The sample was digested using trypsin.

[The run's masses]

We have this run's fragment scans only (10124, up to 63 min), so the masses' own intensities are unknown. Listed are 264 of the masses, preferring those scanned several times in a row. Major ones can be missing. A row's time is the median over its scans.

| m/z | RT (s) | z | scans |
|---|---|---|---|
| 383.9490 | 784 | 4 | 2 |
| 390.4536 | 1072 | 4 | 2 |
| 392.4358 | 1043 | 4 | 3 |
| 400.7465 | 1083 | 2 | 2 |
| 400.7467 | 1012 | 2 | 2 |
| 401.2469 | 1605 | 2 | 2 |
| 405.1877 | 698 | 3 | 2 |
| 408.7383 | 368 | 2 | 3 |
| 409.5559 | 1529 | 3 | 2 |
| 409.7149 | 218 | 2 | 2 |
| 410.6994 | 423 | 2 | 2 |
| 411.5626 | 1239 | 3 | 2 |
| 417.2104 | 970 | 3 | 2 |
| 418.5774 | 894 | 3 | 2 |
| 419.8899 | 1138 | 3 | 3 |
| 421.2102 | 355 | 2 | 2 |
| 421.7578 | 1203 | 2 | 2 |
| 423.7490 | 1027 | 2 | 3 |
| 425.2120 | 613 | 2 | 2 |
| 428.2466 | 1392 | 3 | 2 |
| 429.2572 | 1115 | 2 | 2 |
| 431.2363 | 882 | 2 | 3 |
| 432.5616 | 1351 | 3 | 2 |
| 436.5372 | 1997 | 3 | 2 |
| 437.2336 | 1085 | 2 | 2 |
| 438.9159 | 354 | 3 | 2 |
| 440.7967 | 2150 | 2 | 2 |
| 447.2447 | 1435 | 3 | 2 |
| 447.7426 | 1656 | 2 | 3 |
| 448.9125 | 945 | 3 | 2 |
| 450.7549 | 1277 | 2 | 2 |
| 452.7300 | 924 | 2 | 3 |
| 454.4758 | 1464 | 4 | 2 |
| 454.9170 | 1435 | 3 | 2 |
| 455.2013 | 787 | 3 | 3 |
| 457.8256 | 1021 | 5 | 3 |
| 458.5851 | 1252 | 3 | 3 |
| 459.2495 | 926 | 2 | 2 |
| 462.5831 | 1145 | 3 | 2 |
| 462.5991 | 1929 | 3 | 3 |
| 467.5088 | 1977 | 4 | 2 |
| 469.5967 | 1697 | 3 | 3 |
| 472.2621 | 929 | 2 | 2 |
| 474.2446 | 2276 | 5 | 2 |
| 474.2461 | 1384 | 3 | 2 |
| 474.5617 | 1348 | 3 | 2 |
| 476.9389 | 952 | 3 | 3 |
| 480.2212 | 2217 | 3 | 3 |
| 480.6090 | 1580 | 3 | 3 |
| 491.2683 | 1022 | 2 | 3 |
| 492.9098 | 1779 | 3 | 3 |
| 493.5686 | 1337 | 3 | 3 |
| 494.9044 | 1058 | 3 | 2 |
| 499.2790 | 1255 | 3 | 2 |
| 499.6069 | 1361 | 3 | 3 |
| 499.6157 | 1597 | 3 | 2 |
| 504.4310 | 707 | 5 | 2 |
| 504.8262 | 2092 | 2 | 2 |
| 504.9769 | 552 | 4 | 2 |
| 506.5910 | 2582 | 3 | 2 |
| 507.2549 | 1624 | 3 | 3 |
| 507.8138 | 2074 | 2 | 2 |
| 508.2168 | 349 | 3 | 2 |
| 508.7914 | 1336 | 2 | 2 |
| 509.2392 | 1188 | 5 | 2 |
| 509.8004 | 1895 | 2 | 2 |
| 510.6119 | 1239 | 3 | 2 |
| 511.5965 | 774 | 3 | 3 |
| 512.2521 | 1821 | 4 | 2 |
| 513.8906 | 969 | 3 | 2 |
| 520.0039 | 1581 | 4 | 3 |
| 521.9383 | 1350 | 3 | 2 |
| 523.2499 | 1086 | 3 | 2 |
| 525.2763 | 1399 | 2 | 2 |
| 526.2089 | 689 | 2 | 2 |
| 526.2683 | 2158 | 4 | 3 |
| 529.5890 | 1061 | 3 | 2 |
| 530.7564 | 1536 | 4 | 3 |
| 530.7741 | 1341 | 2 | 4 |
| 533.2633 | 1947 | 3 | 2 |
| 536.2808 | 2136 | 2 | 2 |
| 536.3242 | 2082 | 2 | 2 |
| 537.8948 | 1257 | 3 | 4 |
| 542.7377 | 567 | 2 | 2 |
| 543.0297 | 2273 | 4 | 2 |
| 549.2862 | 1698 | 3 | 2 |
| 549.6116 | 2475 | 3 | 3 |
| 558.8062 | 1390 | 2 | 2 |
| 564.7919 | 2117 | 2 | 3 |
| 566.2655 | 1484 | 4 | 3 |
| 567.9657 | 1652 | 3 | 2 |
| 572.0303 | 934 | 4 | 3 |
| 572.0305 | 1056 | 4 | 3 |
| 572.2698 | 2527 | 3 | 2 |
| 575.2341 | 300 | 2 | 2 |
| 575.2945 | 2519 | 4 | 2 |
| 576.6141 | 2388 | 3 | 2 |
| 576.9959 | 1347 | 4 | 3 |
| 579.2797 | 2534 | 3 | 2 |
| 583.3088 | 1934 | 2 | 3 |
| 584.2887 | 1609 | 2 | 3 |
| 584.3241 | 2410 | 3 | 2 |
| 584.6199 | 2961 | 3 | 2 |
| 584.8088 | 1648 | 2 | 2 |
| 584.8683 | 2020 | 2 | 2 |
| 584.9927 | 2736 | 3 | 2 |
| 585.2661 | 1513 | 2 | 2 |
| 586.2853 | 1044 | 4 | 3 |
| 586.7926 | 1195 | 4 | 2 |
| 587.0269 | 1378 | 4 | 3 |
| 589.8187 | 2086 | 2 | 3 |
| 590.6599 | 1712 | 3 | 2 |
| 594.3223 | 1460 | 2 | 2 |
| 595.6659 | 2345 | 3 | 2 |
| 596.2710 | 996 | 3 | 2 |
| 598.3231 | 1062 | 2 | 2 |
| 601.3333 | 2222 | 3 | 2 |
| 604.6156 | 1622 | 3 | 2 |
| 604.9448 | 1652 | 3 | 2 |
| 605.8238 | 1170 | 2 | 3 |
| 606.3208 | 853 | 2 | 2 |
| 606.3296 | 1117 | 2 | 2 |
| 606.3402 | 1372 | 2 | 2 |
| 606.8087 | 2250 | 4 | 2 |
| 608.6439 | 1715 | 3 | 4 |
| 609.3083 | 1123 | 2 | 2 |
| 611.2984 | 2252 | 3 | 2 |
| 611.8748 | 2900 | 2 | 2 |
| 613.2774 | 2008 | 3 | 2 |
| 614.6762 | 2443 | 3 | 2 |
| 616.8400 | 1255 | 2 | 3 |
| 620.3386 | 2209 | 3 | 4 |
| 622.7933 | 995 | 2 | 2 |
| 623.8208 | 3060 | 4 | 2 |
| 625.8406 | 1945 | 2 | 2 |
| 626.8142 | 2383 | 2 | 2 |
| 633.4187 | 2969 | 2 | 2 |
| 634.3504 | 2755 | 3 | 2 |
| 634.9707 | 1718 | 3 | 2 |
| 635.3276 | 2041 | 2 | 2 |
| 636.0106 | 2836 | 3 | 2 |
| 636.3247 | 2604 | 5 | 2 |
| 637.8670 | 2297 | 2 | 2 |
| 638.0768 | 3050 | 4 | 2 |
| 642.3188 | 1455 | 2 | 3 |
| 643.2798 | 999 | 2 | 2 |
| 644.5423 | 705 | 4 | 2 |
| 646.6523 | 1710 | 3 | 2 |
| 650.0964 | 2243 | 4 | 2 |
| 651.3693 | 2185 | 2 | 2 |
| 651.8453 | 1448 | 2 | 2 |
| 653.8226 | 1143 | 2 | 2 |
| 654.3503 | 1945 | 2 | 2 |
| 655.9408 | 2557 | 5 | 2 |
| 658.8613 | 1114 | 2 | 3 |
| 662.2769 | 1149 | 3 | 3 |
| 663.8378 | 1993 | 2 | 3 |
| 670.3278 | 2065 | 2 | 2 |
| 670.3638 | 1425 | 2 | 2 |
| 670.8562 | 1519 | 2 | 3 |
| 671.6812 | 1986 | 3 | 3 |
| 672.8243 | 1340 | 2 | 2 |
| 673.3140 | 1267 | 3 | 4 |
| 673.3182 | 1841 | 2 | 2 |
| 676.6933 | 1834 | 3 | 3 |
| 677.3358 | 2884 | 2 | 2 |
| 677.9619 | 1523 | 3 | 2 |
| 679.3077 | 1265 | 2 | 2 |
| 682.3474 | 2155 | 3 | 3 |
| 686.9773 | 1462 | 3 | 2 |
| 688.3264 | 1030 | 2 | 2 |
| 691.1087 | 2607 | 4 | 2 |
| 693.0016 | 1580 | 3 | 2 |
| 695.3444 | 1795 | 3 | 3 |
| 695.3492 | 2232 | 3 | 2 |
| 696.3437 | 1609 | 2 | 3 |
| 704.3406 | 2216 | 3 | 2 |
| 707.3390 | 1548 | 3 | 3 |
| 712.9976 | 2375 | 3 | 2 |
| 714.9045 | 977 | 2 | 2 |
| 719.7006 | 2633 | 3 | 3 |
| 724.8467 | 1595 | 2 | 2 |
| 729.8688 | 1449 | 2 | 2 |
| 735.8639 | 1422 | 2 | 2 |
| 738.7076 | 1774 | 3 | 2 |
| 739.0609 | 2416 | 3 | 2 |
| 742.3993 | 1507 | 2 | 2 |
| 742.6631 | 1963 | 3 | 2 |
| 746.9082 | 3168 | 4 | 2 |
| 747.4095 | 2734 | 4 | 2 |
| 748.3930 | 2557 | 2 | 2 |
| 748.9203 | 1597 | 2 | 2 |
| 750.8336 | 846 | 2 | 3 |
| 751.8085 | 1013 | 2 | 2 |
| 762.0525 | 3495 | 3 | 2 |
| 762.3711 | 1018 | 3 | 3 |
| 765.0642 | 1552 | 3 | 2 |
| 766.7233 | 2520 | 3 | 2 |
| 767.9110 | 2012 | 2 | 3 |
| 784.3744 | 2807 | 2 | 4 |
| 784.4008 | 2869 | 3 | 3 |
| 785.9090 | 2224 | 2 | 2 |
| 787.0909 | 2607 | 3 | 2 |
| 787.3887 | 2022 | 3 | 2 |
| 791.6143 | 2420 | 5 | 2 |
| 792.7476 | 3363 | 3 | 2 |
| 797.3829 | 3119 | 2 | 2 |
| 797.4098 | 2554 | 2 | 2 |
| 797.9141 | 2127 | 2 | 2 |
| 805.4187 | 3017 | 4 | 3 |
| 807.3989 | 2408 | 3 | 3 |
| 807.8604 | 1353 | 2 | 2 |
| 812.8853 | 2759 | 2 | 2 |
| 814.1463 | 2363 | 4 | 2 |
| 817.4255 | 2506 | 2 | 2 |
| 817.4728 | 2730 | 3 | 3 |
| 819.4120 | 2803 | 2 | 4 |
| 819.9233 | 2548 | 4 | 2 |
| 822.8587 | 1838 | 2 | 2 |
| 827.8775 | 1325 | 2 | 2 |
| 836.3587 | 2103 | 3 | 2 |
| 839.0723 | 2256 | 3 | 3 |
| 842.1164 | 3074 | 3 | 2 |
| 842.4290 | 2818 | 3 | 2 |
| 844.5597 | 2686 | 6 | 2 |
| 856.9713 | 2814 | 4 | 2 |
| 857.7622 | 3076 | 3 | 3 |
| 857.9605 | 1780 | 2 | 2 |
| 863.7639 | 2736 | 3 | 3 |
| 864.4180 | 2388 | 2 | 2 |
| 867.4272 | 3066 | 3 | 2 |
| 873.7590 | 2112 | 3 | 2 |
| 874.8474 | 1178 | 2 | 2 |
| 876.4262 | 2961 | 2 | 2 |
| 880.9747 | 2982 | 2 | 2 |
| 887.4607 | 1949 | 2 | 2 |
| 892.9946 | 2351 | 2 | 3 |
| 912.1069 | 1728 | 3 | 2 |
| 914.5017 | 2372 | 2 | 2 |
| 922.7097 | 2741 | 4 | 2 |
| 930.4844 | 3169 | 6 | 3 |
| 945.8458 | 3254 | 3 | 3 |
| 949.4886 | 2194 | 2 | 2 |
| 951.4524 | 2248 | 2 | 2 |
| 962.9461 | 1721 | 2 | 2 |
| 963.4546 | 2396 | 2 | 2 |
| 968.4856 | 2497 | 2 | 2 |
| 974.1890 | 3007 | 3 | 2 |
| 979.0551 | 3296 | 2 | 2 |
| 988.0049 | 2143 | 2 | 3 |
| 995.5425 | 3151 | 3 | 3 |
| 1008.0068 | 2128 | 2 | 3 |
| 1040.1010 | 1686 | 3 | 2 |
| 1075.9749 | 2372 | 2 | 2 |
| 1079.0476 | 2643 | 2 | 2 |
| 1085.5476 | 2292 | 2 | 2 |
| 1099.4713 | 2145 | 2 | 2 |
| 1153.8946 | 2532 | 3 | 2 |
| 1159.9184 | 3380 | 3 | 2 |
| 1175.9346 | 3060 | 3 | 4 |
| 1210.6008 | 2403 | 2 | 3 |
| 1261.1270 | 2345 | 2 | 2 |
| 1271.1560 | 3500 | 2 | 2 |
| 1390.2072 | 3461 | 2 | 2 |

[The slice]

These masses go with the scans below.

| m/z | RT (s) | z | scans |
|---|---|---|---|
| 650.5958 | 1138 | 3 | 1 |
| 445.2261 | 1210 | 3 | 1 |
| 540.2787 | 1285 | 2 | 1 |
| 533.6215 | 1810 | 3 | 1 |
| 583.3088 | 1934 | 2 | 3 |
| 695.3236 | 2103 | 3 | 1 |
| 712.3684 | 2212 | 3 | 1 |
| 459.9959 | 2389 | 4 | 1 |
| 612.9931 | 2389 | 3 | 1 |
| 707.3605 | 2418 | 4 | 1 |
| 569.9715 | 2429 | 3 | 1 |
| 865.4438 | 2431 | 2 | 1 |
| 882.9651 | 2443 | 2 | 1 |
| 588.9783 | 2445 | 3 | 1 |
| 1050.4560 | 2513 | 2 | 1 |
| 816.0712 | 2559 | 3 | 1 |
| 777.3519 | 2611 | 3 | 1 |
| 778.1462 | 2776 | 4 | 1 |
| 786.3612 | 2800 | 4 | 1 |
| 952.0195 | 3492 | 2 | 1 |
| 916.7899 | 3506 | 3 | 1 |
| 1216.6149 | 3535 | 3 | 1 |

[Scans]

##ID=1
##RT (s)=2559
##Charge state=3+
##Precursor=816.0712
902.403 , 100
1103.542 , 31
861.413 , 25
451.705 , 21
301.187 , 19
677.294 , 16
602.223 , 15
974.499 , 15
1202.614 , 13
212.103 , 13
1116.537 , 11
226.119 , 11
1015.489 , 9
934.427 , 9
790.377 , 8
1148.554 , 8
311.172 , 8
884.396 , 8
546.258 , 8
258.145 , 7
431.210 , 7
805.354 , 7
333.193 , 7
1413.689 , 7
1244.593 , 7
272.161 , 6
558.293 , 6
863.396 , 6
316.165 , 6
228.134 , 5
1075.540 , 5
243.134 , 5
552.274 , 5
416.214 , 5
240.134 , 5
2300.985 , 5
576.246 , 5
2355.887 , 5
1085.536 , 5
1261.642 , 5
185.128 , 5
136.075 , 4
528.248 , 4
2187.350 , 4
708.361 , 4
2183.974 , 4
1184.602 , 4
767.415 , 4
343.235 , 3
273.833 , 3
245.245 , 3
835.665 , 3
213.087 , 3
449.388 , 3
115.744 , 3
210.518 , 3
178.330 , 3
Best match: (+26)-KDEFPFALEVQTLPQTC(cam)DGPK
Estimated probability: 0.55
Fragment annotation: 301.187 -> y3 | 416.214 -> y4 | 576.246 -> y5 | 677.294 -> y6 | 805.354 -> y7 | 902.403 -> y8 | 451.705 -> y8++ | 1015.489 -> y9 | 1116.537 -> y10 | 1244.593 -> y11 | 546.258 -> b4 | 790.377 -> b6 | 861.413 -> b7 | 431.210 -> b7++ | 974.499 -> b8 | 1103.542 -> b9 | 552.274 -> b9++ | 1202.614 -> b10 | 884.396 -> y8-H2O | 528.248 -> b4-H2O | 1085.536 -> b9-H2O | 1184.602 -> b10-H2O | 1075.540 -> a9 | 185.128 -> AL internal | 226.119 -> PQ internal | 228.134 -> VQ internal | 243.134 -> LE internal | 316.165 -> PFA internal | 558.293 -> PFALE internal | 602.223 -> PQTC(cam)D internal

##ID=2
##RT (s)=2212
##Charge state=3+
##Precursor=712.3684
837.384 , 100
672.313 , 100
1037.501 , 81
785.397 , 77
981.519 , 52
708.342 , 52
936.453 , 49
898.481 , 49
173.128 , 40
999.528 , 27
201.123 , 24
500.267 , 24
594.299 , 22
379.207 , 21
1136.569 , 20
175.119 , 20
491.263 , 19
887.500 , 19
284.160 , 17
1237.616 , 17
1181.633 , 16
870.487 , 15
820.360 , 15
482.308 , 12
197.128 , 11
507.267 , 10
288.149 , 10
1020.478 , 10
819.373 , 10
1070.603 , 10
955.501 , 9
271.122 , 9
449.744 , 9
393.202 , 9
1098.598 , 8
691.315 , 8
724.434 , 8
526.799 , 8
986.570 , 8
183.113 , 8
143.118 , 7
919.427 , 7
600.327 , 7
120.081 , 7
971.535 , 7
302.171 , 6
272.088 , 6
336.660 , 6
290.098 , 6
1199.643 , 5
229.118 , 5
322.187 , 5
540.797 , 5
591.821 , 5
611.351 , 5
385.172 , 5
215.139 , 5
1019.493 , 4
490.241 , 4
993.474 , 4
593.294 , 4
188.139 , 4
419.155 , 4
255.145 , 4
Best match: MRPATDILTVTVENSQGFR
Estimated probability: 0.99
Fragment annotation: 175.119 -> y1 | 322.187 -> y2 | 379.207 -> y3 | 507.267 -> y4 | 594.299 -> y5 | 708.342 -> y6 | 837.384 -> y7 | 936.453 -> y8 | 1037.501 -> y9 | 1136.569 -> y10 | 1237.616 -> y11 | 288.149 -> b2 | 672.313 -> b6 | 336.660 -> b6++ | 785.397 -> b7 | 393.202 -> b7++ | 898.481 -> b8 | 449.744 -> b8++ | 999.528 -> b9 | 500.267 -> b9++ | 1098.598 -> b10 | 1199.643 -> b11 | 600.327 -> b11++ | 490.241 -> y4-NH3 | 691.315 -> y6-NH3 | 819.373 -> y7-H2O | 820.360 -> y7-NH3 | 919.427 -> y8-NH3 | 1019.493 -> y9-H2O | 1020.478 -> y9-NH3 | 271.122 -> b2-NH3 | 981.519 -> b9-H2O | 491.263 -> b9-H2O++ | 540.797 -> b10-H2O++ | 1181.633 -> b11-H2O | 870.487 -> a8 | 971.535 -> a9 | 1070.603 -> a10 | 173.128 -> TV-CO internal | 183.113 -> TV-H2O internal | 197.128 -> LT-H2O internal | 201.123 -> TV internal | 215.139 -> LT internal | 229.118 -> DI internal | 284.160 -> TVT-H2O internal | 302.171 -> TVT internal | 385.172 -> PATD internal | 120.081 -> imm(F)

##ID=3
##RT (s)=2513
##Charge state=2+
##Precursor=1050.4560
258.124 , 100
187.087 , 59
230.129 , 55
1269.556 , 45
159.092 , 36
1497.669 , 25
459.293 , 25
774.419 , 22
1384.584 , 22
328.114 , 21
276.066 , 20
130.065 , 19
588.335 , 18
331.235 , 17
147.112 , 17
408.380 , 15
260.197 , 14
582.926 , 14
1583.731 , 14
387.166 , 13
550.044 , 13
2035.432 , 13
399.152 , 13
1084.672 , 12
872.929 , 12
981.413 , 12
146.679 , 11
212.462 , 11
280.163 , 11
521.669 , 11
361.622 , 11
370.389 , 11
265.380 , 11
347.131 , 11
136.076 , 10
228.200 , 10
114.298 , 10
Best match: AWEDTLDGYC(cam)DWEQAIK
Estimated probability: 0.99
Fragment annotation: 147.112 -> y1 | 260.197 -> y2 | 331.235 -> y3 | 459.293 -> y4 | 588.335 -> y5 | 774.419 -> y6 | 1269.556 -> y10 | 1384.584 -> y11 | 1497.669 -> y12 | 258.124 -> b2 | 387.166 -> b3 | 230.129 -> a2 | 276.066 -> C(cam)D internal | 136.076 -> imm(Y) | 159.092 -> imm(W)

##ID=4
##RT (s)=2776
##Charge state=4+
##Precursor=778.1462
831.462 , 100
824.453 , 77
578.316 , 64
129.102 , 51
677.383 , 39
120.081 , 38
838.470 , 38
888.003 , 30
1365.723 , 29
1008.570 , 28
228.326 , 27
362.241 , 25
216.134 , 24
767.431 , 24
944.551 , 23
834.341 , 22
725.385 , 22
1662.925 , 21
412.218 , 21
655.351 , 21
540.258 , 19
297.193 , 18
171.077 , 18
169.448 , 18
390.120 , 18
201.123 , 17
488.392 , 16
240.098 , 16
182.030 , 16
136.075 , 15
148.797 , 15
Best match: STTC(cam)QQQMQELLPAKDIEALFVSESKK
Estimated probability: 0.90
Fragment annotation: 362.241 -> y3 | 578.316 -> y5 | 677.383 -> y6 | 824.453 -> y7 | 1008.570 -> y9 | 1365.723 -> y12 | 831.462 -> y15++ | 888.003 -> y16++ | 944.551 -> y17++ | 834.341 -> b7 | 129.102 -> y1-H2O | 171.077 -> b2-H2O | 216.134 -> SK internal | 297.193 -> PAK internal | 412.218 -> PAKD internal | 120.081 -> imm(F)

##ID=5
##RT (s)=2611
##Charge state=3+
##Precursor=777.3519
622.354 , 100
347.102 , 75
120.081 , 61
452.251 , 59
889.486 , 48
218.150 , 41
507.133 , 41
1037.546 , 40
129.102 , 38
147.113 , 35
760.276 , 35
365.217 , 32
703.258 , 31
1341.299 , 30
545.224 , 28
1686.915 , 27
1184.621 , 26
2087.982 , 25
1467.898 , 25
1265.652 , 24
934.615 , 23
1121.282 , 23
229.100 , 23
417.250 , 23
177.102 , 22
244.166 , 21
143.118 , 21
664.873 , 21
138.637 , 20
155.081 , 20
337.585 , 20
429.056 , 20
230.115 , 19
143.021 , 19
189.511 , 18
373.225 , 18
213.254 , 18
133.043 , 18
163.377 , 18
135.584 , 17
Best match: C(cam)DAC(cam)PVGFTGPMMQGVGISFAK
Estimated probability: 0.99
Fragment annotation: 147.113 -> y1 | 218.150 -> y2 | 365.217 -> y3 | 452.251 -> y4 | 622.354 -> y6 | 1037.546 -> y10 | 347.102 -> b3 | 507.133 -> b4 | 703.258 -> b6 | 760.276 -> b7 | 129.102 -> y1-H2O | 889.486 -> y9-NH3 | 133.043 -> a1 | 155.081 -> GP internal | 229.100 -> PM internal | 545.224 -> PMMQG internal | 120.081 -> imm(F)

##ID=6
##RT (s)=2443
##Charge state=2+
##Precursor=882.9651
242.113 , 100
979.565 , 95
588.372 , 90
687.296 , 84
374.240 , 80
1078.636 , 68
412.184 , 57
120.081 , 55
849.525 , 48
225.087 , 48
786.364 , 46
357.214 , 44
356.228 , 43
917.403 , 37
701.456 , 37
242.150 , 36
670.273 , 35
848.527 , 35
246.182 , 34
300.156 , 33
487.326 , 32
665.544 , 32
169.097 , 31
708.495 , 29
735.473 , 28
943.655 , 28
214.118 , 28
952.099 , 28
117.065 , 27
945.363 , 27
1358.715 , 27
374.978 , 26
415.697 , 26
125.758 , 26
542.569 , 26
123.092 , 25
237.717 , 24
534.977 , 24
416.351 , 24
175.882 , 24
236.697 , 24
Best match: (cam)-SPTSQEVMFLTIQVK
Estimated probability: 0.65
Fragment annotation: 246.182 -> y2 | 374.240 -> y3 | 487.326 -> y4 | 588.372 -> y5 | 701.456 -> y6 | 848.527 -> y7 | 979.565 -> y8 | 1078.636 -> y9 | 242.113 -> b2 | 687.296 -> b6 | 786.364 -> b7 | 917.403 -> b8 | 356.228 -> y3-H2O | 357.214 -> y3-NH3 | 412.184 -> b4-H2O | 670.273 -> b6-NH3 | 117.065 -> a1 | 214.118 -> a2 | 242.150 -> IQ internal | 120.081 -> imm(F)

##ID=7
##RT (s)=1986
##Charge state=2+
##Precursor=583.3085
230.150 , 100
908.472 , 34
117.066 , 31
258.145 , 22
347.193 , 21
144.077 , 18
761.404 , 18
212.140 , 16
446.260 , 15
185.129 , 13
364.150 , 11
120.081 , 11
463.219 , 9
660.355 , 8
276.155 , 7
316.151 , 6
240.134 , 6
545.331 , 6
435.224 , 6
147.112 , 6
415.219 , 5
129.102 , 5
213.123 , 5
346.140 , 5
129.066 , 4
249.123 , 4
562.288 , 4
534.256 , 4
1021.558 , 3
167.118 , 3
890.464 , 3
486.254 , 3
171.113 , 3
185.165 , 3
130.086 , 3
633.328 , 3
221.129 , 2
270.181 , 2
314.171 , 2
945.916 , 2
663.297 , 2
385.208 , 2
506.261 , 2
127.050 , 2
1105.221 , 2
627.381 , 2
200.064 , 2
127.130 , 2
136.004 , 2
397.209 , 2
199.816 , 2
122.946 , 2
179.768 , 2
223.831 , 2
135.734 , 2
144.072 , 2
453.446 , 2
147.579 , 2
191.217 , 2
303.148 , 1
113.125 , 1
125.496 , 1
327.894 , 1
Best match: (cam)-SLFTDVVAEK
Estimated probability: 0.85
Fragment annotation: 147.112 -> y1 | 276.155 -> y2 | 347.193 -> y3 | 446.260 -> y4 | 545.331 -> y5 | 660.355 -> y6 | 761.404 -> y7 | 908.472 -> y8 | 1021.558 -> y9 | 258.145 -> b2 | 506.261 -> b4 | 890.464 -> b8 | 129.102 -> y1-H2O | 130.086 -> y1-NH3 | 240.134 -> b2-H2O | 117.066 -> a1 | 230.150 -> a2 | 171.113 -> VA internal | 221.129 -> FT-CO internal | 249.123 -> FT internal | 270.181 -> VVA internal | 314.171 -> DVV internal | 316.151 -> TDV internal | 346.140 -> FTD-H2O internal | 364.150 -> FTD internal | 385.208 -> DVVA internal | 415.219 -> TDVV internal | 463.219 -> FTDV internal | 120.081 -> imm(F)

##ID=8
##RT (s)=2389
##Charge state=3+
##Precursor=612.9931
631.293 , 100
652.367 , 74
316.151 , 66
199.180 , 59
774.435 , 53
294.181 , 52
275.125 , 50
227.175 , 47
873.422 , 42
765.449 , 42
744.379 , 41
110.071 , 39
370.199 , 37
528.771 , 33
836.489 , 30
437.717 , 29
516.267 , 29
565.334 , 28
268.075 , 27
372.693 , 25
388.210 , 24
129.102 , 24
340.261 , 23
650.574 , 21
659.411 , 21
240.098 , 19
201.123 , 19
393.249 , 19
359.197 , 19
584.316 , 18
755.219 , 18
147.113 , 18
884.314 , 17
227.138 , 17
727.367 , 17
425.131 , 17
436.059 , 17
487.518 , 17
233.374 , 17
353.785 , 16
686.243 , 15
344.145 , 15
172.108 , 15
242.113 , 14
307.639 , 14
Best match: HHLQDLEQALSTAVFK
Estimated probability: 0.99
Fragment annotation: 147.113 -> y1 | 294.181 -> y2 | 393.249 -> y3 | 565.334 -> y5 | 652.367 -> y6 | 765.449 -> y7 | 836.489 -> y8 | 275.125 -> b2 | 388.210 -> b3 | 516.267 -> b4 | 631.293 -> b5 | 316.151 -> b5++ | 744.379 -> b6 | 372.693 -> b6++ | 873.422 -> b7 | 129.102 -> y1-H2O | 370.199 -> b3-H2O | 307.639 -> b5-NH3++ | 201.123 -> LS internal | 110.071 -> imm(H)

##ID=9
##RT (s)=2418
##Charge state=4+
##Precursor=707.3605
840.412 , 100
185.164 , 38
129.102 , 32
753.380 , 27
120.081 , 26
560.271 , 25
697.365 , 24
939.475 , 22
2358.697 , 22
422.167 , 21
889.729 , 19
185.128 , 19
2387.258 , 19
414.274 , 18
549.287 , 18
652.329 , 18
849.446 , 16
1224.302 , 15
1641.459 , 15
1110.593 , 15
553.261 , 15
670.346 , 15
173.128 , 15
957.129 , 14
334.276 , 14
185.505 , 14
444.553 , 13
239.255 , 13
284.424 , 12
Best match: ESGPSLVKPSQTLSLTC(cam)TVSGFSLSDK via the M+1 peak
Estimated probability: 0.60
Fragment annotation: 549.287 -> y5 | 753.380 -> y7 | 840.412 -> y8 | 939.475 -> y9 | 670.346 -> b7 | 1110.593 -> b11 | 129.102 -> y1-H2O | 553.261 -> b6-H2O | 652.329 -> b7-H2O | 697.365 -> b14-H2O++ | 120.081 -> imm(F)

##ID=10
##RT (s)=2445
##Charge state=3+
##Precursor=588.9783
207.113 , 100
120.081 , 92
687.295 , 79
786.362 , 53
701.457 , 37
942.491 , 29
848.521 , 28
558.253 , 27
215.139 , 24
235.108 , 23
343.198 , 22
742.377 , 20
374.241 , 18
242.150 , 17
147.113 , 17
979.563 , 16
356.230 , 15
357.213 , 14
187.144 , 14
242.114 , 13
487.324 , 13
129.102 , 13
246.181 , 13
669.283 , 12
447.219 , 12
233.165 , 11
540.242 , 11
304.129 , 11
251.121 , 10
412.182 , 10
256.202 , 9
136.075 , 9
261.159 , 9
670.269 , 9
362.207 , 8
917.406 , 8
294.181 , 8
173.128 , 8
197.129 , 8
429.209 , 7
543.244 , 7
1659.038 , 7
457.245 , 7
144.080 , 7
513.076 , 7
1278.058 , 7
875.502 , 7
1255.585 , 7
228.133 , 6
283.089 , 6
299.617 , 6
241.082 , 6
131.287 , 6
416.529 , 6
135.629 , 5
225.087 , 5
Best match: (cam)-SPTSQEVMFLTIQVK
Estimated probability: 0.70
Fragment annotation: 147.113 -> y1 | 246.181 -> y2 | 374.241 -> y3 | 487.324 -> y4 | 701.457 -> y6 | 848.521 -> y7 | 979.563 -> y8 | 242.114 -> b2 | 558.253 -> b5 | 687.295 -> b6 | 786.362 -> b7 | 917.406 -> b8 | 129.102 -> y1-H2O | 356.230 -> y3-H2O | 357.213 -> y3-NH3 | 412.182 -> b4-H2O | 540.242 -> b5-H2O | 669.283 -> b6-H2O | 670.269 -> b6-NH3 | 187.144 -> LT-CO internal | 197.129 -> LT-H2O internal | 215.139 -> LT internal | 228.133 -> QV internal | 233.165 -> FL-CO internal | 242.150 -> IQ internal | 261.159 -> FL internal | 343.198 -> TIQ internal | 362.207 -> FLT internal | 543.244 -> PTSQE internal | 120.081 -> imm(F)

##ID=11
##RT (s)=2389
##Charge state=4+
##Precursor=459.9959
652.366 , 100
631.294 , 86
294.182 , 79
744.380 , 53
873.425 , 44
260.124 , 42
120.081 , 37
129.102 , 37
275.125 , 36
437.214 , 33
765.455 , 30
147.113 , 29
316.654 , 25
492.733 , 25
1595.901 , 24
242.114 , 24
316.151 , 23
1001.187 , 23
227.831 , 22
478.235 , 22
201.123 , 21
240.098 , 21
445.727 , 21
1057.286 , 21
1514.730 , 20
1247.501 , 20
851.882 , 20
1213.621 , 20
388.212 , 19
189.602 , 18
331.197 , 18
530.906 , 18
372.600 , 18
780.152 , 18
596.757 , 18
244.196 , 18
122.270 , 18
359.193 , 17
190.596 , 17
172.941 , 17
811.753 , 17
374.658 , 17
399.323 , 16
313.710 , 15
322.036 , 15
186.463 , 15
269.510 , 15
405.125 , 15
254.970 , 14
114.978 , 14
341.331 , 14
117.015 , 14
Same neutral mass as scan 8, at another charge and at about the same time. Recurring here: scan 8's b5, b5++, b6, b7, y1, y2, y6 and y7.
Best match: HHLQDLEQALSTAVFK
Estimated probability: 0.99
Fragment annotation: 147.113 -> y1 | 294.182 -> y2 | 652.366 -> y6 | 765.455 -> y7 | 275.125 -> b2 | 388.212 -> b3 | 631.294 -> b5 | 316.151 -> b5++ | 744.380 -> b6 | 873.425 -> b7 | 437.214 -> b7++ | 129.102 -> y1-H2O | 492.733 -> b8-NH3++ | 201.123 -> LS internal | 242.114 -> STA-H2O internal | 260.124 -> STA internal | 359.193 -> STAV internal | 120.081 -> imm(F)

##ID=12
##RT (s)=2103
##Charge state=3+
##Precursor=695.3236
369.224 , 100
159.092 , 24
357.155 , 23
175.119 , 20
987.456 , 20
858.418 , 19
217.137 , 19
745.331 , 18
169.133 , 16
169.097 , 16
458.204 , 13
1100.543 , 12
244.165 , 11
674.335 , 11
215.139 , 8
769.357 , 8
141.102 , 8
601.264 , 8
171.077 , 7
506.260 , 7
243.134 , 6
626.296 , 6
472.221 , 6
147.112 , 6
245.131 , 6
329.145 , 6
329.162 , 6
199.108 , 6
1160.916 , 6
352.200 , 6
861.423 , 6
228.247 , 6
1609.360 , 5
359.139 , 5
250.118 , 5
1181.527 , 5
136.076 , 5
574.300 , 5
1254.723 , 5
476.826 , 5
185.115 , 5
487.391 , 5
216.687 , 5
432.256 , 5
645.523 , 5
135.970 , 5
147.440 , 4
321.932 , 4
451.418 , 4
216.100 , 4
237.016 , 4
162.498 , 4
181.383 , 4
Best match: (+26)-SGWTPAPTC(cam)IEITC(cam)DPPR
Estimated probability: 0.85
Fragment annotation: 175.119 -> y1 | 369.224 -> y3 | 185.115 -> y3++ | 745.331 -> y6 | 858.418 -> y7 | 987.456 -> y8 | 1100.543 -> y9 | 171.077 -> b2 | 357.155 -> b3 | 458.204 -> b4 | 626.296 -> b6 | 352.200 -> y3-NH3 | 329.162 -> a3 | 141.102 -> PA-CO internal | 169.097 -> PA internal | 199.108 -> TP internal | 215.139 -> IT internal | 243.134 -> IE internal | 359.139 -> PTC(cam) internal | 472.221 -> PTC(cam)I internal | 601.264 -> PTC(cam)IE internal | 159.092 -> imm(W)

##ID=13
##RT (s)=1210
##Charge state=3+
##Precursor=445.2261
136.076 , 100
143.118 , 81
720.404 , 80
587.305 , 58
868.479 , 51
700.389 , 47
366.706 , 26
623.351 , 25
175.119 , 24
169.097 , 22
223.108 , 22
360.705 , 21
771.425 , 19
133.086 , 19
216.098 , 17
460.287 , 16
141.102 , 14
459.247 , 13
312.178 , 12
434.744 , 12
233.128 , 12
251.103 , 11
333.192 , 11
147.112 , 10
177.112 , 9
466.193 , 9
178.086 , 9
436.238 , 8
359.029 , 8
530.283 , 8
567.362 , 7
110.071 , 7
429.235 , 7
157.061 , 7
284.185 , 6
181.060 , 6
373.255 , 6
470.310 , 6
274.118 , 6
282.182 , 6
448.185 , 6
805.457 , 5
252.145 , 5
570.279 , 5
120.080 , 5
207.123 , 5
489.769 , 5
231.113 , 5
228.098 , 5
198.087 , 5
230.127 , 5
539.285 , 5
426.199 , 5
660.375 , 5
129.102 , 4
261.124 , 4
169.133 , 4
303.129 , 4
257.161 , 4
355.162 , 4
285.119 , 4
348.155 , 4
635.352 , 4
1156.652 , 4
Best match: YSSQPALGAFHR
Estimated probability: 0.99
Fragment annotation: 175.119 -> y1 | 312.178 -> y2 | 459.247 -> y3 | 230.127 -> y3++ | 530.283 -> y4 | 587.305 -> y5 | 700.389 -> y6 | 771.425 -> y7 | 868.479 -> y8 | 434.744 -> y8++ | 251.103 -> b2 | 466.193 -> b4 | 570.279 -> y5-NH3 | 448.185 -> b4-H2O | 223.108 -> a2 | 141.102 -> PA-CO internal | 169.097 -> PA internal | 198.087 -> SQ-H2O internal | 216.098 -> SQ internal | 282.182 -> PAL internal | 285.119 -> SSQ-H2O internal | 303.129 -> SSQ internal | 110.071 -> imm(H) | 120.080 -> imm(F) | 136.076 -> imm(Y)

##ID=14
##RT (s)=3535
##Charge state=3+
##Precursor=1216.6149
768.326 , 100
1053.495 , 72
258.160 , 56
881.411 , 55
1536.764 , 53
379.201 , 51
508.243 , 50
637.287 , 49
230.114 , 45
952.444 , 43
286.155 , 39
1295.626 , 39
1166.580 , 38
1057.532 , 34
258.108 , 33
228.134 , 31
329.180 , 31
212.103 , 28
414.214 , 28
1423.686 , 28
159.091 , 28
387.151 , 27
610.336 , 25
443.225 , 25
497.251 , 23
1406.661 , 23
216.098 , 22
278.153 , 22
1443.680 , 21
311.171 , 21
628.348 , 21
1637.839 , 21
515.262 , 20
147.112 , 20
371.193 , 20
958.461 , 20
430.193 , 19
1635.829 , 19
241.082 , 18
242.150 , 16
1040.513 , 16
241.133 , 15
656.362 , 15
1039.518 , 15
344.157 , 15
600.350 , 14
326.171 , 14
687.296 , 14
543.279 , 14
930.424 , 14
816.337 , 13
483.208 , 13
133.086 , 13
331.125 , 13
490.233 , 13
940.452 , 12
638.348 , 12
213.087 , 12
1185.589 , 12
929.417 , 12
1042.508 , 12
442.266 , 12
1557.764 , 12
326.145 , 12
Best match: WVQTLSDQVQEELLNTQVIQELTALMEETMK
Estimated probability: 0.99
Fragment annotation: 147.112 -> y1 | 278.153 -> y2 | 379.201 -> y3 | 508.243 -> y4 | 637.287 -> y5 | 768.326 -> y6 | 881.411 -> y7 | 952.444 -> y8 | 1053.495 -> y9 | 1166.580 -> y10 | 1295.626 -> y11 | 1423.686 -> y12 | 1536.764 -> y13 | 1635.829 -> y14 | 286.155 -> b2 | 414.214 -> b3 | 515.262 -> b4 | 628.348 -> b5 | 958.461 -> b8 | 1057.532 -> b9 | 1185.589 -> b10 | 1443.680 -> b12 | 490.233 -> y4-H2O | 1406.661 -> y12-NH3 | 497.251 -> b4-H2O | 610.336 -> b5-H2O | 940.452 -> b8-H2O | 1039.518 -> b9-H2O | 1040.513 -> b9-NH3 | 258.160 -> a2 | 600.350 -> a5 | 212.103 -> QT-H2O internal | 216.098 -> NT internal | 228.134 -> VQ internal | 230.114 -> QT internal | 242.150 -> IQ internal | 258.108 -> QE internal | 311.171 -> VQT-H2O internal | 326.145 -> NTQ-H2O internal | 329.180 -> VQT internal | 331.125 -> SDQ internal | 344.157 -> NTQ internal | 371.193 -> IQE internal | 387.151 -> QEE internal | 430.193 -> SDQV internal | 442.266 -> VQTL internal | 443.225 -> NTQV internal | 159.091 -> imm(W)

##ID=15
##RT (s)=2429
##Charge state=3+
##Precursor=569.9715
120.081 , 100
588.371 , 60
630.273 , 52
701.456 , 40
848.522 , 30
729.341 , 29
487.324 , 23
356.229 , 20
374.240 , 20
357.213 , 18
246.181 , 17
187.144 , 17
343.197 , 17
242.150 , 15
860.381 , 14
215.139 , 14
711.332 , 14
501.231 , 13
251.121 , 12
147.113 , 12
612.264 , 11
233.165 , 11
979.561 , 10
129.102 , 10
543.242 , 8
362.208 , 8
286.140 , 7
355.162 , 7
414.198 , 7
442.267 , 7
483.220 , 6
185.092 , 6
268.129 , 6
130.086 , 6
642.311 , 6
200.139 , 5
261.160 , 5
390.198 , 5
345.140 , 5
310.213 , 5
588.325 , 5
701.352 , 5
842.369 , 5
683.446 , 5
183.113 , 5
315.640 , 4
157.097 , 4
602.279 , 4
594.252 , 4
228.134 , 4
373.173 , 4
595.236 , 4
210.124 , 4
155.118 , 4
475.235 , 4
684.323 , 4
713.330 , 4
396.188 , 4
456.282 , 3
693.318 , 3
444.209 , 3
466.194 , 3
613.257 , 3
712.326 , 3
Best match: SPTSQEVMFLTIQVK
Estimated probability: 0.98
Fragment annotation: 147.113 -> y1 | 246.181 -> y2 | 374.240 -> y3 | 487.324 -> y4 | 588.371 -> y5 | 701.456 -> y6 | 848.522 -> y7 | 979.561 -> y8 | 185.092 -> b2 | 286.140 -> b3 | 373.173 -> b4 | 501.231 -> b5 | 630.273 -> b6 | 729.341 -> b7 | 860.381 -> b8 | 129.102 -> y1-H2O | 130.086 -> y1-NH3 | 356.229 -> y3-H2O | 357.213 -> y3-NH3 | 683.446 -> y6-H2O | 268.129 -> b3-H2O | 355.162 -> b4-H2O | 483.220 -> b5-H2O | 612.264 -> b6-H2O | 711.332 -> b7-H2O | 842.369 -> b8-H2O | 157.097 -> a2 | 602.279 -> a6 | 187.144 -> LT-CO internal | 200.139 -> QV-CO internal | 215.139 -> LT internal | 228.134 -> QV internal | 233.165 -> FL-CO internal | 242.150 -> IQ internal | 261.160 -> FL internal | 343.197 -> TIQ internal | 345.140 -> SQE internal | 362.208 -> FLT internal | 414.198 -> PTSQ internal | 442.267 -> TIQV internal | 444.209 -> SQEV internal | 456.282 -> LTIQ internal | 543.242 -> PTSQE internal | 642.311 -> PTSQEV internal | 120.081 -> imm(F)

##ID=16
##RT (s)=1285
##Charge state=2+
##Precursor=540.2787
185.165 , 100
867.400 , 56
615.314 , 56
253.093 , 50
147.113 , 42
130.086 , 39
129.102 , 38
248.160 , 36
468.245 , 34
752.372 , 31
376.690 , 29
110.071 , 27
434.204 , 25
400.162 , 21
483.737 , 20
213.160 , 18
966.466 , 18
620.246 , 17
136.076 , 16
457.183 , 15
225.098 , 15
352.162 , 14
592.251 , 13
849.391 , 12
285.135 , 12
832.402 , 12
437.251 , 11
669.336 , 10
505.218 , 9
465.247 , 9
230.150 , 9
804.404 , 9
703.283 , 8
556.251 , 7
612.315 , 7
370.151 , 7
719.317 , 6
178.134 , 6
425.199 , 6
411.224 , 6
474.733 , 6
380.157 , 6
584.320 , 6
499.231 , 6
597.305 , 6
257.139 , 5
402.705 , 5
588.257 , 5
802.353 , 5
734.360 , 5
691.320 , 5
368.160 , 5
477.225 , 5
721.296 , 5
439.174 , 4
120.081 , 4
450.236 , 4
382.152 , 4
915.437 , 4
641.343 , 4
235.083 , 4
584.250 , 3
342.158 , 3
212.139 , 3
Best match: LVDHFGYTK
Estimated probability: 0.99
Fragment annotation: 147.113 -> y1 | 248.160 -> y2 | 411.224 -> y3 | 468.245 -> y4 | 615.314 -> y5 | 752.372 -> y6 | 376.690 -> y6++ | 867.400 -> y7 | 434.204 -> y7++ | 966.466 -> y8 | 483.737 -> y8++ | 213.160 -> b2 | 465.247 -> b4 | 612.315 -> b5 | 669.336 -> b6 | 832.402 -> b7 | 129.102 -> y1-H2O | 130.086 -> y1-NH3 | 230.150 -> y2-H2O | 450.236 -> y4-H2O | 597.305 -> y5-H2O | 734.360 -> y6-H2O | 849.391 -> y7-H2O | 425.199 -> y7-H2O++ | 474.733 -> y8-H2O++ | 915.437 -> b8-H2O | 185.165 -> a2 | 437.251 -> a4 | 584.320 -> a5 | 641.343 -> a6 | 804.404 -> a7 | 225.098 -> DH-CO internal | 253.093 -> DH internal | 257.139 -> HF-CO internal | 285.135 -> HF internal | 342.158 -> HFG internal | 352.162 -> VDH internal | 368.160 -> FGY internal | 400.162 -> DHF internal | 457.183 -> DHFG internal | 499.231 -> VDHF internal | 505.218 -> HFGY internal | 110.071 -> imm(H) | 120.081 -> imm(F) | 136.076 -> imm(Y)

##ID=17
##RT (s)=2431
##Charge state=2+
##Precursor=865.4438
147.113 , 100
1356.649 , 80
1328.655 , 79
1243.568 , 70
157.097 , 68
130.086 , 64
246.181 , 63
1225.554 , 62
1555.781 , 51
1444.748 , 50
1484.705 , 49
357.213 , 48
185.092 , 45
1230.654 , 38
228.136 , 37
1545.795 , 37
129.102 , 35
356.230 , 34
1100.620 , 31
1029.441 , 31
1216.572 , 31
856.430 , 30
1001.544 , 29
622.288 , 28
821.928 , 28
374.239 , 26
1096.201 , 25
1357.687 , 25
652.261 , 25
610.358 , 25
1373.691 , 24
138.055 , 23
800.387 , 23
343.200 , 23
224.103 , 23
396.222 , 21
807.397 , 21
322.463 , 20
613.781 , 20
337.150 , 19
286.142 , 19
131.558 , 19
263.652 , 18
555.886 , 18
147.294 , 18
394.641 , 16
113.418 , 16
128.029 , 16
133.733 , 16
Against scan 15, the neutral mass is about 21.98 Da heavier. The peaks in common include scan 15's b2, b3, y1, y2 and y3. Shifted by that mass: that scan's b6 to 652.261.
Best match: SPTSQEVMFLTIQVK with a sodium ion in place of a proton (+21.982 Da); the site is not settled
Estimated probability: 0.90
Fragment annotation: 147.113 -> y1 | 246.181 -> y2 | 374.239 -> y3 | 1444.748 -> y12 | 1545.795 -> y13 | 821.928 -> y14++ | 185.092 -> b2 | 286.142 -> b3 | 652.261 -> b6 | 1029.441 -> b9 | 1243.568 -> b11 | 1356.649 -> b12 | 1484.705 -> b13 | 129.102 -> y1-H2O | 130.086 -> y1-NH3 | 356.230 -> y3-H2O | 357.213 -> y3-NH3 | 1225.554 -> b11-H2O | 157.097 -> a2 | 1328.655 -> a12 | 856.430 -> prec-H2O++ | 228.136 -> QV internal | 343.200 -> TIQ internal

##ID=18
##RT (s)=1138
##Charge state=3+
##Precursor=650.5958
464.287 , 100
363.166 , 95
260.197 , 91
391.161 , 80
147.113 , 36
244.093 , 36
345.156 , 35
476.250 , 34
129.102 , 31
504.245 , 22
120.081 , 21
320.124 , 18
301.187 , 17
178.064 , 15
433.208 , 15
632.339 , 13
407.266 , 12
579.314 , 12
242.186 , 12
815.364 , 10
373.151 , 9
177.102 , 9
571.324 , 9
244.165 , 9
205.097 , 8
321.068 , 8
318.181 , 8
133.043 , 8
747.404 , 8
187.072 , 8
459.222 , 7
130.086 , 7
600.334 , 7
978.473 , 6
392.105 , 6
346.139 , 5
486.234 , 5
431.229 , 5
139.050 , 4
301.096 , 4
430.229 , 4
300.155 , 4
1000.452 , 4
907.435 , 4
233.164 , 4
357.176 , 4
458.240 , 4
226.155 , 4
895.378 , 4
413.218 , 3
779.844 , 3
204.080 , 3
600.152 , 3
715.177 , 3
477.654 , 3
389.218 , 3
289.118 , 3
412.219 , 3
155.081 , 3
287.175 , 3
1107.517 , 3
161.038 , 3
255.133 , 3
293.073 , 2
Best match: not identified

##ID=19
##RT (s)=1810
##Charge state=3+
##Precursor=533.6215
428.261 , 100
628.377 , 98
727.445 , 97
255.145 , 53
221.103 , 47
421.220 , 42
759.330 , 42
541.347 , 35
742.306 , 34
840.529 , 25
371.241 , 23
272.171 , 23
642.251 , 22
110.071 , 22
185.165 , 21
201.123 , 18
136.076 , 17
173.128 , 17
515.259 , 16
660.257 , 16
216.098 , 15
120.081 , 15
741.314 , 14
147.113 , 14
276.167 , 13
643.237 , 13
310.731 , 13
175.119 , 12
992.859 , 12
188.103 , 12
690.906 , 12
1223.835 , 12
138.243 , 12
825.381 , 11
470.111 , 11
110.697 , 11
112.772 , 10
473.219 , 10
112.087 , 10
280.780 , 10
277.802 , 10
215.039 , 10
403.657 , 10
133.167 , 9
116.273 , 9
Best match: NTDGSGQVIVSIGVPR
Estimated probability: 0.99
Fragment annotation: 175.119 -> y1 | 272.171 -> y2 | 371.241 -> y3 | 428.261 -> y4 | 541.347 -> y5 | 628.377 -> y6 | 727.445 -> y7 | 840.529 -> y8 | 216.098 -> b2 | 660.257 -> b7 | 759.330 -> b8 | 255.145 -> y2-NH3 | 642.251 -> b7-H2O | 643.237 -> b7-NH3 | 741.314 -> b8-H2O | 742.306 -> b8-NH3 | 188.103 -> a2 | 173.128 -> SI-CO internal | 201.123 -> SI internal | 112.087 -> imm(R-NH3)

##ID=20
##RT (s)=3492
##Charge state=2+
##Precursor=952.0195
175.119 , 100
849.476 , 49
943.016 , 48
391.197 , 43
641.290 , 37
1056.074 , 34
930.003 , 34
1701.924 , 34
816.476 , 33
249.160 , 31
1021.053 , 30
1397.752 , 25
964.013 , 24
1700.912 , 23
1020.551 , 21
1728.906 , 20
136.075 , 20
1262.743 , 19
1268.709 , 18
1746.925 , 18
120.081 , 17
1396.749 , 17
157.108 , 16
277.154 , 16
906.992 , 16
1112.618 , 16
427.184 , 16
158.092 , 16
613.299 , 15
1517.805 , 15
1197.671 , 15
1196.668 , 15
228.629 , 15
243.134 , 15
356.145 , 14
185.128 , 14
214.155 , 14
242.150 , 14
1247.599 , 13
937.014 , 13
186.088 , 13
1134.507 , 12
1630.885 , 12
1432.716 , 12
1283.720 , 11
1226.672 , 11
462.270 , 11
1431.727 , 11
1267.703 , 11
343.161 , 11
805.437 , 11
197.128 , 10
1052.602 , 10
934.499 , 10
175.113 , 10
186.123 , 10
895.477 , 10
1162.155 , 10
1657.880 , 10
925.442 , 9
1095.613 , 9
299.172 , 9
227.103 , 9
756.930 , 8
Best match: LYNVEATSYALLALLAR and a sodium ion in place of a proton (+21.982 Da), position not fixed by the fragments
Estimated probability: 0.90
Fragment annotation: 175.119 -> y1 | 1262.743 -> y12 | 756.930 -> y14++ | 895.477 -> y16++ | 277.154 -> b2 | 391.197 -> b3 | 641.290 -> b5 | 1134.507 -> b10 | 1247.599 -> b11 | 1657.880 -> b15 | 1728.906 -> b16 | 157.108 -> y1-H2O | 158.092 -> y1-NH3 | 1396.749 -> y13-NH3 | 805.437 -> y15-NH3++ | 249.160 -> a2 | 613.299 -> a5 | 1700.912 -> a16 | 943.016 -> prec-H2O++ | 136.075 -> imm(Y) | 1397.752 -> y13-NH3 13C | 1701.924 -> a16 13C

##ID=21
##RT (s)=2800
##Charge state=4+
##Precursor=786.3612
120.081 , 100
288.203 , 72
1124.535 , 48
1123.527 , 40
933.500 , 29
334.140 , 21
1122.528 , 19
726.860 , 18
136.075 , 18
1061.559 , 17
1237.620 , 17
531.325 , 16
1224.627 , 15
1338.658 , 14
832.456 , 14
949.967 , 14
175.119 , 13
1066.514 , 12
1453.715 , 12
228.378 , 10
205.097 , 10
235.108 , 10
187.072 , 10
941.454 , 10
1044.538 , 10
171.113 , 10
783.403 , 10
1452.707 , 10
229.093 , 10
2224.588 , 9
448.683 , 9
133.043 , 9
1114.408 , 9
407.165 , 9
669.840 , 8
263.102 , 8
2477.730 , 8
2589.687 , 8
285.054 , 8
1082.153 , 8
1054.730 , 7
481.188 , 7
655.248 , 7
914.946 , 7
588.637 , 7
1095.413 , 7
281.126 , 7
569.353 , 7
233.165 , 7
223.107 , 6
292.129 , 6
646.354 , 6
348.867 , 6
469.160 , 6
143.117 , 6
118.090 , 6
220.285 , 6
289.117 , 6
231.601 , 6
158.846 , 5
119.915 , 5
Best match: FGSYC(cam)PTTC(cam)GIADFLNNYQTSVDKDLR
Estimated probability: 0.99
Fragment annotation: 175.119 -> y1 | 288.203 -> y2 | 531.325 -> y4 | 646.354 -> y5 | 832.456 -> y7 | 933.500 -> y8 | 1061.559 -> y9 | 1224.627 -> y10 | 1338.658 -> y11 | 669.840 -> y11++ | 1452.707 -> y12 | 726.860 -> y12++ | 783.403 -> y13++ | 949.967 -> y16++ | 205.097 -> b2 | 292.129 -> b3 | 1044.538 -> y9-NH3 | 941.454 -> y16-NH3++ | 143.117 -> GI-CO internal | 171.113 -> GI internal | 187.072 -> AD internal | 229.093 -> NN internal | 235.108 -> DF-CO internal | 263.102 -> DF internal | 334.140 -> ADF internal | 120.081 -> imm(F) | 133.043 -> imm(C(cam)) | 136.075 -> imm(Y) | 1453.715 -> y12 13C

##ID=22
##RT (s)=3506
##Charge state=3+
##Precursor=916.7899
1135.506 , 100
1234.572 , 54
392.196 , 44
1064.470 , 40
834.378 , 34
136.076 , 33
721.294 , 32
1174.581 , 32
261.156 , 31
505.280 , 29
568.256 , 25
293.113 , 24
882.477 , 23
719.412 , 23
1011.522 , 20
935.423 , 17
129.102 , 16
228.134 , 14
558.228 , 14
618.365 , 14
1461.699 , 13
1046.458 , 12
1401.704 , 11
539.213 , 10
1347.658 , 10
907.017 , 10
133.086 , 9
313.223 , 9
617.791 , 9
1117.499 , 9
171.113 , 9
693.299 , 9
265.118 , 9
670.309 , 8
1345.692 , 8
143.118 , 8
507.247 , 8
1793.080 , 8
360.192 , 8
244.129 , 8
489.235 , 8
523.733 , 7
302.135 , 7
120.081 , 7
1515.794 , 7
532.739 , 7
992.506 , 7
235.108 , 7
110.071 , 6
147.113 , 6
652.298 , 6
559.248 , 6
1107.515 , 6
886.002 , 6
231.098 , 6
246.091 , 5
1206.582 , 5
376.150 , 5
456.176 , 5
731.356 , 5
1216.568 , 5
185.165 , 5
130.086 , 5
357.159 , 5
Best match: DFGTHYITEAVLGGIYEYTLIMNK
Estimated probability: 0.99
Fragment annotation: 147.113 -> y1 | 261.156 -> y2 | 392.196 -> y3 | 505.280 -> y4 | 618.365 -> y5 | 719.412 -> y6 | 882.477 -> y7 | 1011.522 -> y8 | 1174.581 -> y9 | 1401.704 -> y12 | 558.228 -> b5 | 721.294 -> b6 | 834.378 -> b7 | 935.423 -> b8 | 1064.470 -> b9 | 532.739 -> b9++ | 1135.506 -> b10 | 568.256 -> b10++ | 1234.572 -> b11 | 617.791 -> b11++ | 1347.658 -> b12 | 1461.699 -> b14 | 731.356 -> b14++ | 129.102 -> y1-H2O | 130.086 -> y1-NH3 | 244.129 -> y2-NH3 | 1046.458 -> b9-H2O | 523.733 -> b9-H2O++ | 1117.499 -> b10-H2O | 559.248 -> b10-H2O++ | 1216.568 -> b11-H2O | 235.108 -> a2 | 693.299 -> a6 | 1107.515 -> a10 | 1206.582 -> a11 | 143.118 -> AV-CO internal | 171.113 -> AV internal | 228.134 -> LGG internal | 231.098 -> TE internal | 246.091 -> MN internal | 265.118 -> YT internal | 293.113 -> YE internal | 302.135 -> TEA internal | 456.176 -> YEY internal | 507.247 -> YITE internal | 110.071 -> imm(H) | 120.081 -> imm(F) | 136.076 -> imm(Y)

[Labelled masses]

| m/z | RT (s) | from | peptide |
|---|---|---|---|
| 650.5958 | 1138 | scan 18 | unassigned |
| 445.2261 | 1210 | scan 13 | YSSQPALGAFHR |
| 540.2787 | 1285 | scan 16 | LVDHFGYTK |
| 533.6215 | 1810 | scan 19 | NTDGSGQVIVSIGVPR |
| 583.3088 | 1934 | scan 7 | (cam)-SLFTDVVAEK |
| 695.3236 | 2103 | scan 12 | (+26)-SGWTPAPTC(cam)IEITC(cam)DPPR |
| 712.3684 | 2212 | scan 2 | MRPATDILTVTVENSQGFR |
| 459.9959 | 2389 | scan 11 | HHLQDLEQALSTAVFK |
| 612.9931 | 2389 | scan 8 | HHLQDLEQALSTAVFK |
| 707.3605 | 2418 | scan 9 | ESGPSLVKPSQTLSLTC(cam)TVSGFSLSDK via the M+1 peak (uncertain) |
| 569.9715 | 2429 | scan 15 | SPTSQEVMFLTIQVK |
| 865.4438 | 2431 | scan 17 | SPTSQEVMFLTIQVK + a sodium ion in place of a proton (+21.982 Da) (site open) |
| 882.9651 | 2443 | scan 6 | (cam)-SPTSQEVMFLTIQVK (uncertain) |
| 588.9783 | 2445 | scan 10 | (cam)-SPTSQEVMFLTIQVK (uncertain) |
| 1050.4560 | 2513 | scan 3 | AWEDTLDGYC(cam)DWEQAIK |
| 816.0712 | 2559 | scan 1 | (+26)-KDEFPFALEVQTLPQTC(cam)DGPK (uncertain) |
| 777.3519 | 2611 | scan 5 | C(cam)DAC(cam)PVGFTGPMMQGVGISFAK |
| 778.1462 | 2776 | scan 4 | STTC(cam)QQQMQELLPAKDIEALFVSESKK |
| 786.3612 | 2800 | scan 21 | FGSYC(cam)PTTC(cam)GIADFLNNYQTSVDKDLR |
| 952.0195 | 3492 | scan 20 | LYNVEATSYALLALLAR + a sodium ion in place of a proton (+21.982 Da) (site open) |
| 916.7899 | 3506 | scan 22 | DFGTHYITEAVLGGIYEYTLIMNK |
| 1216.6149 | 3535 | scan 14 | WVQTLSDQVQEELLNTQVIQELTALMEETMK |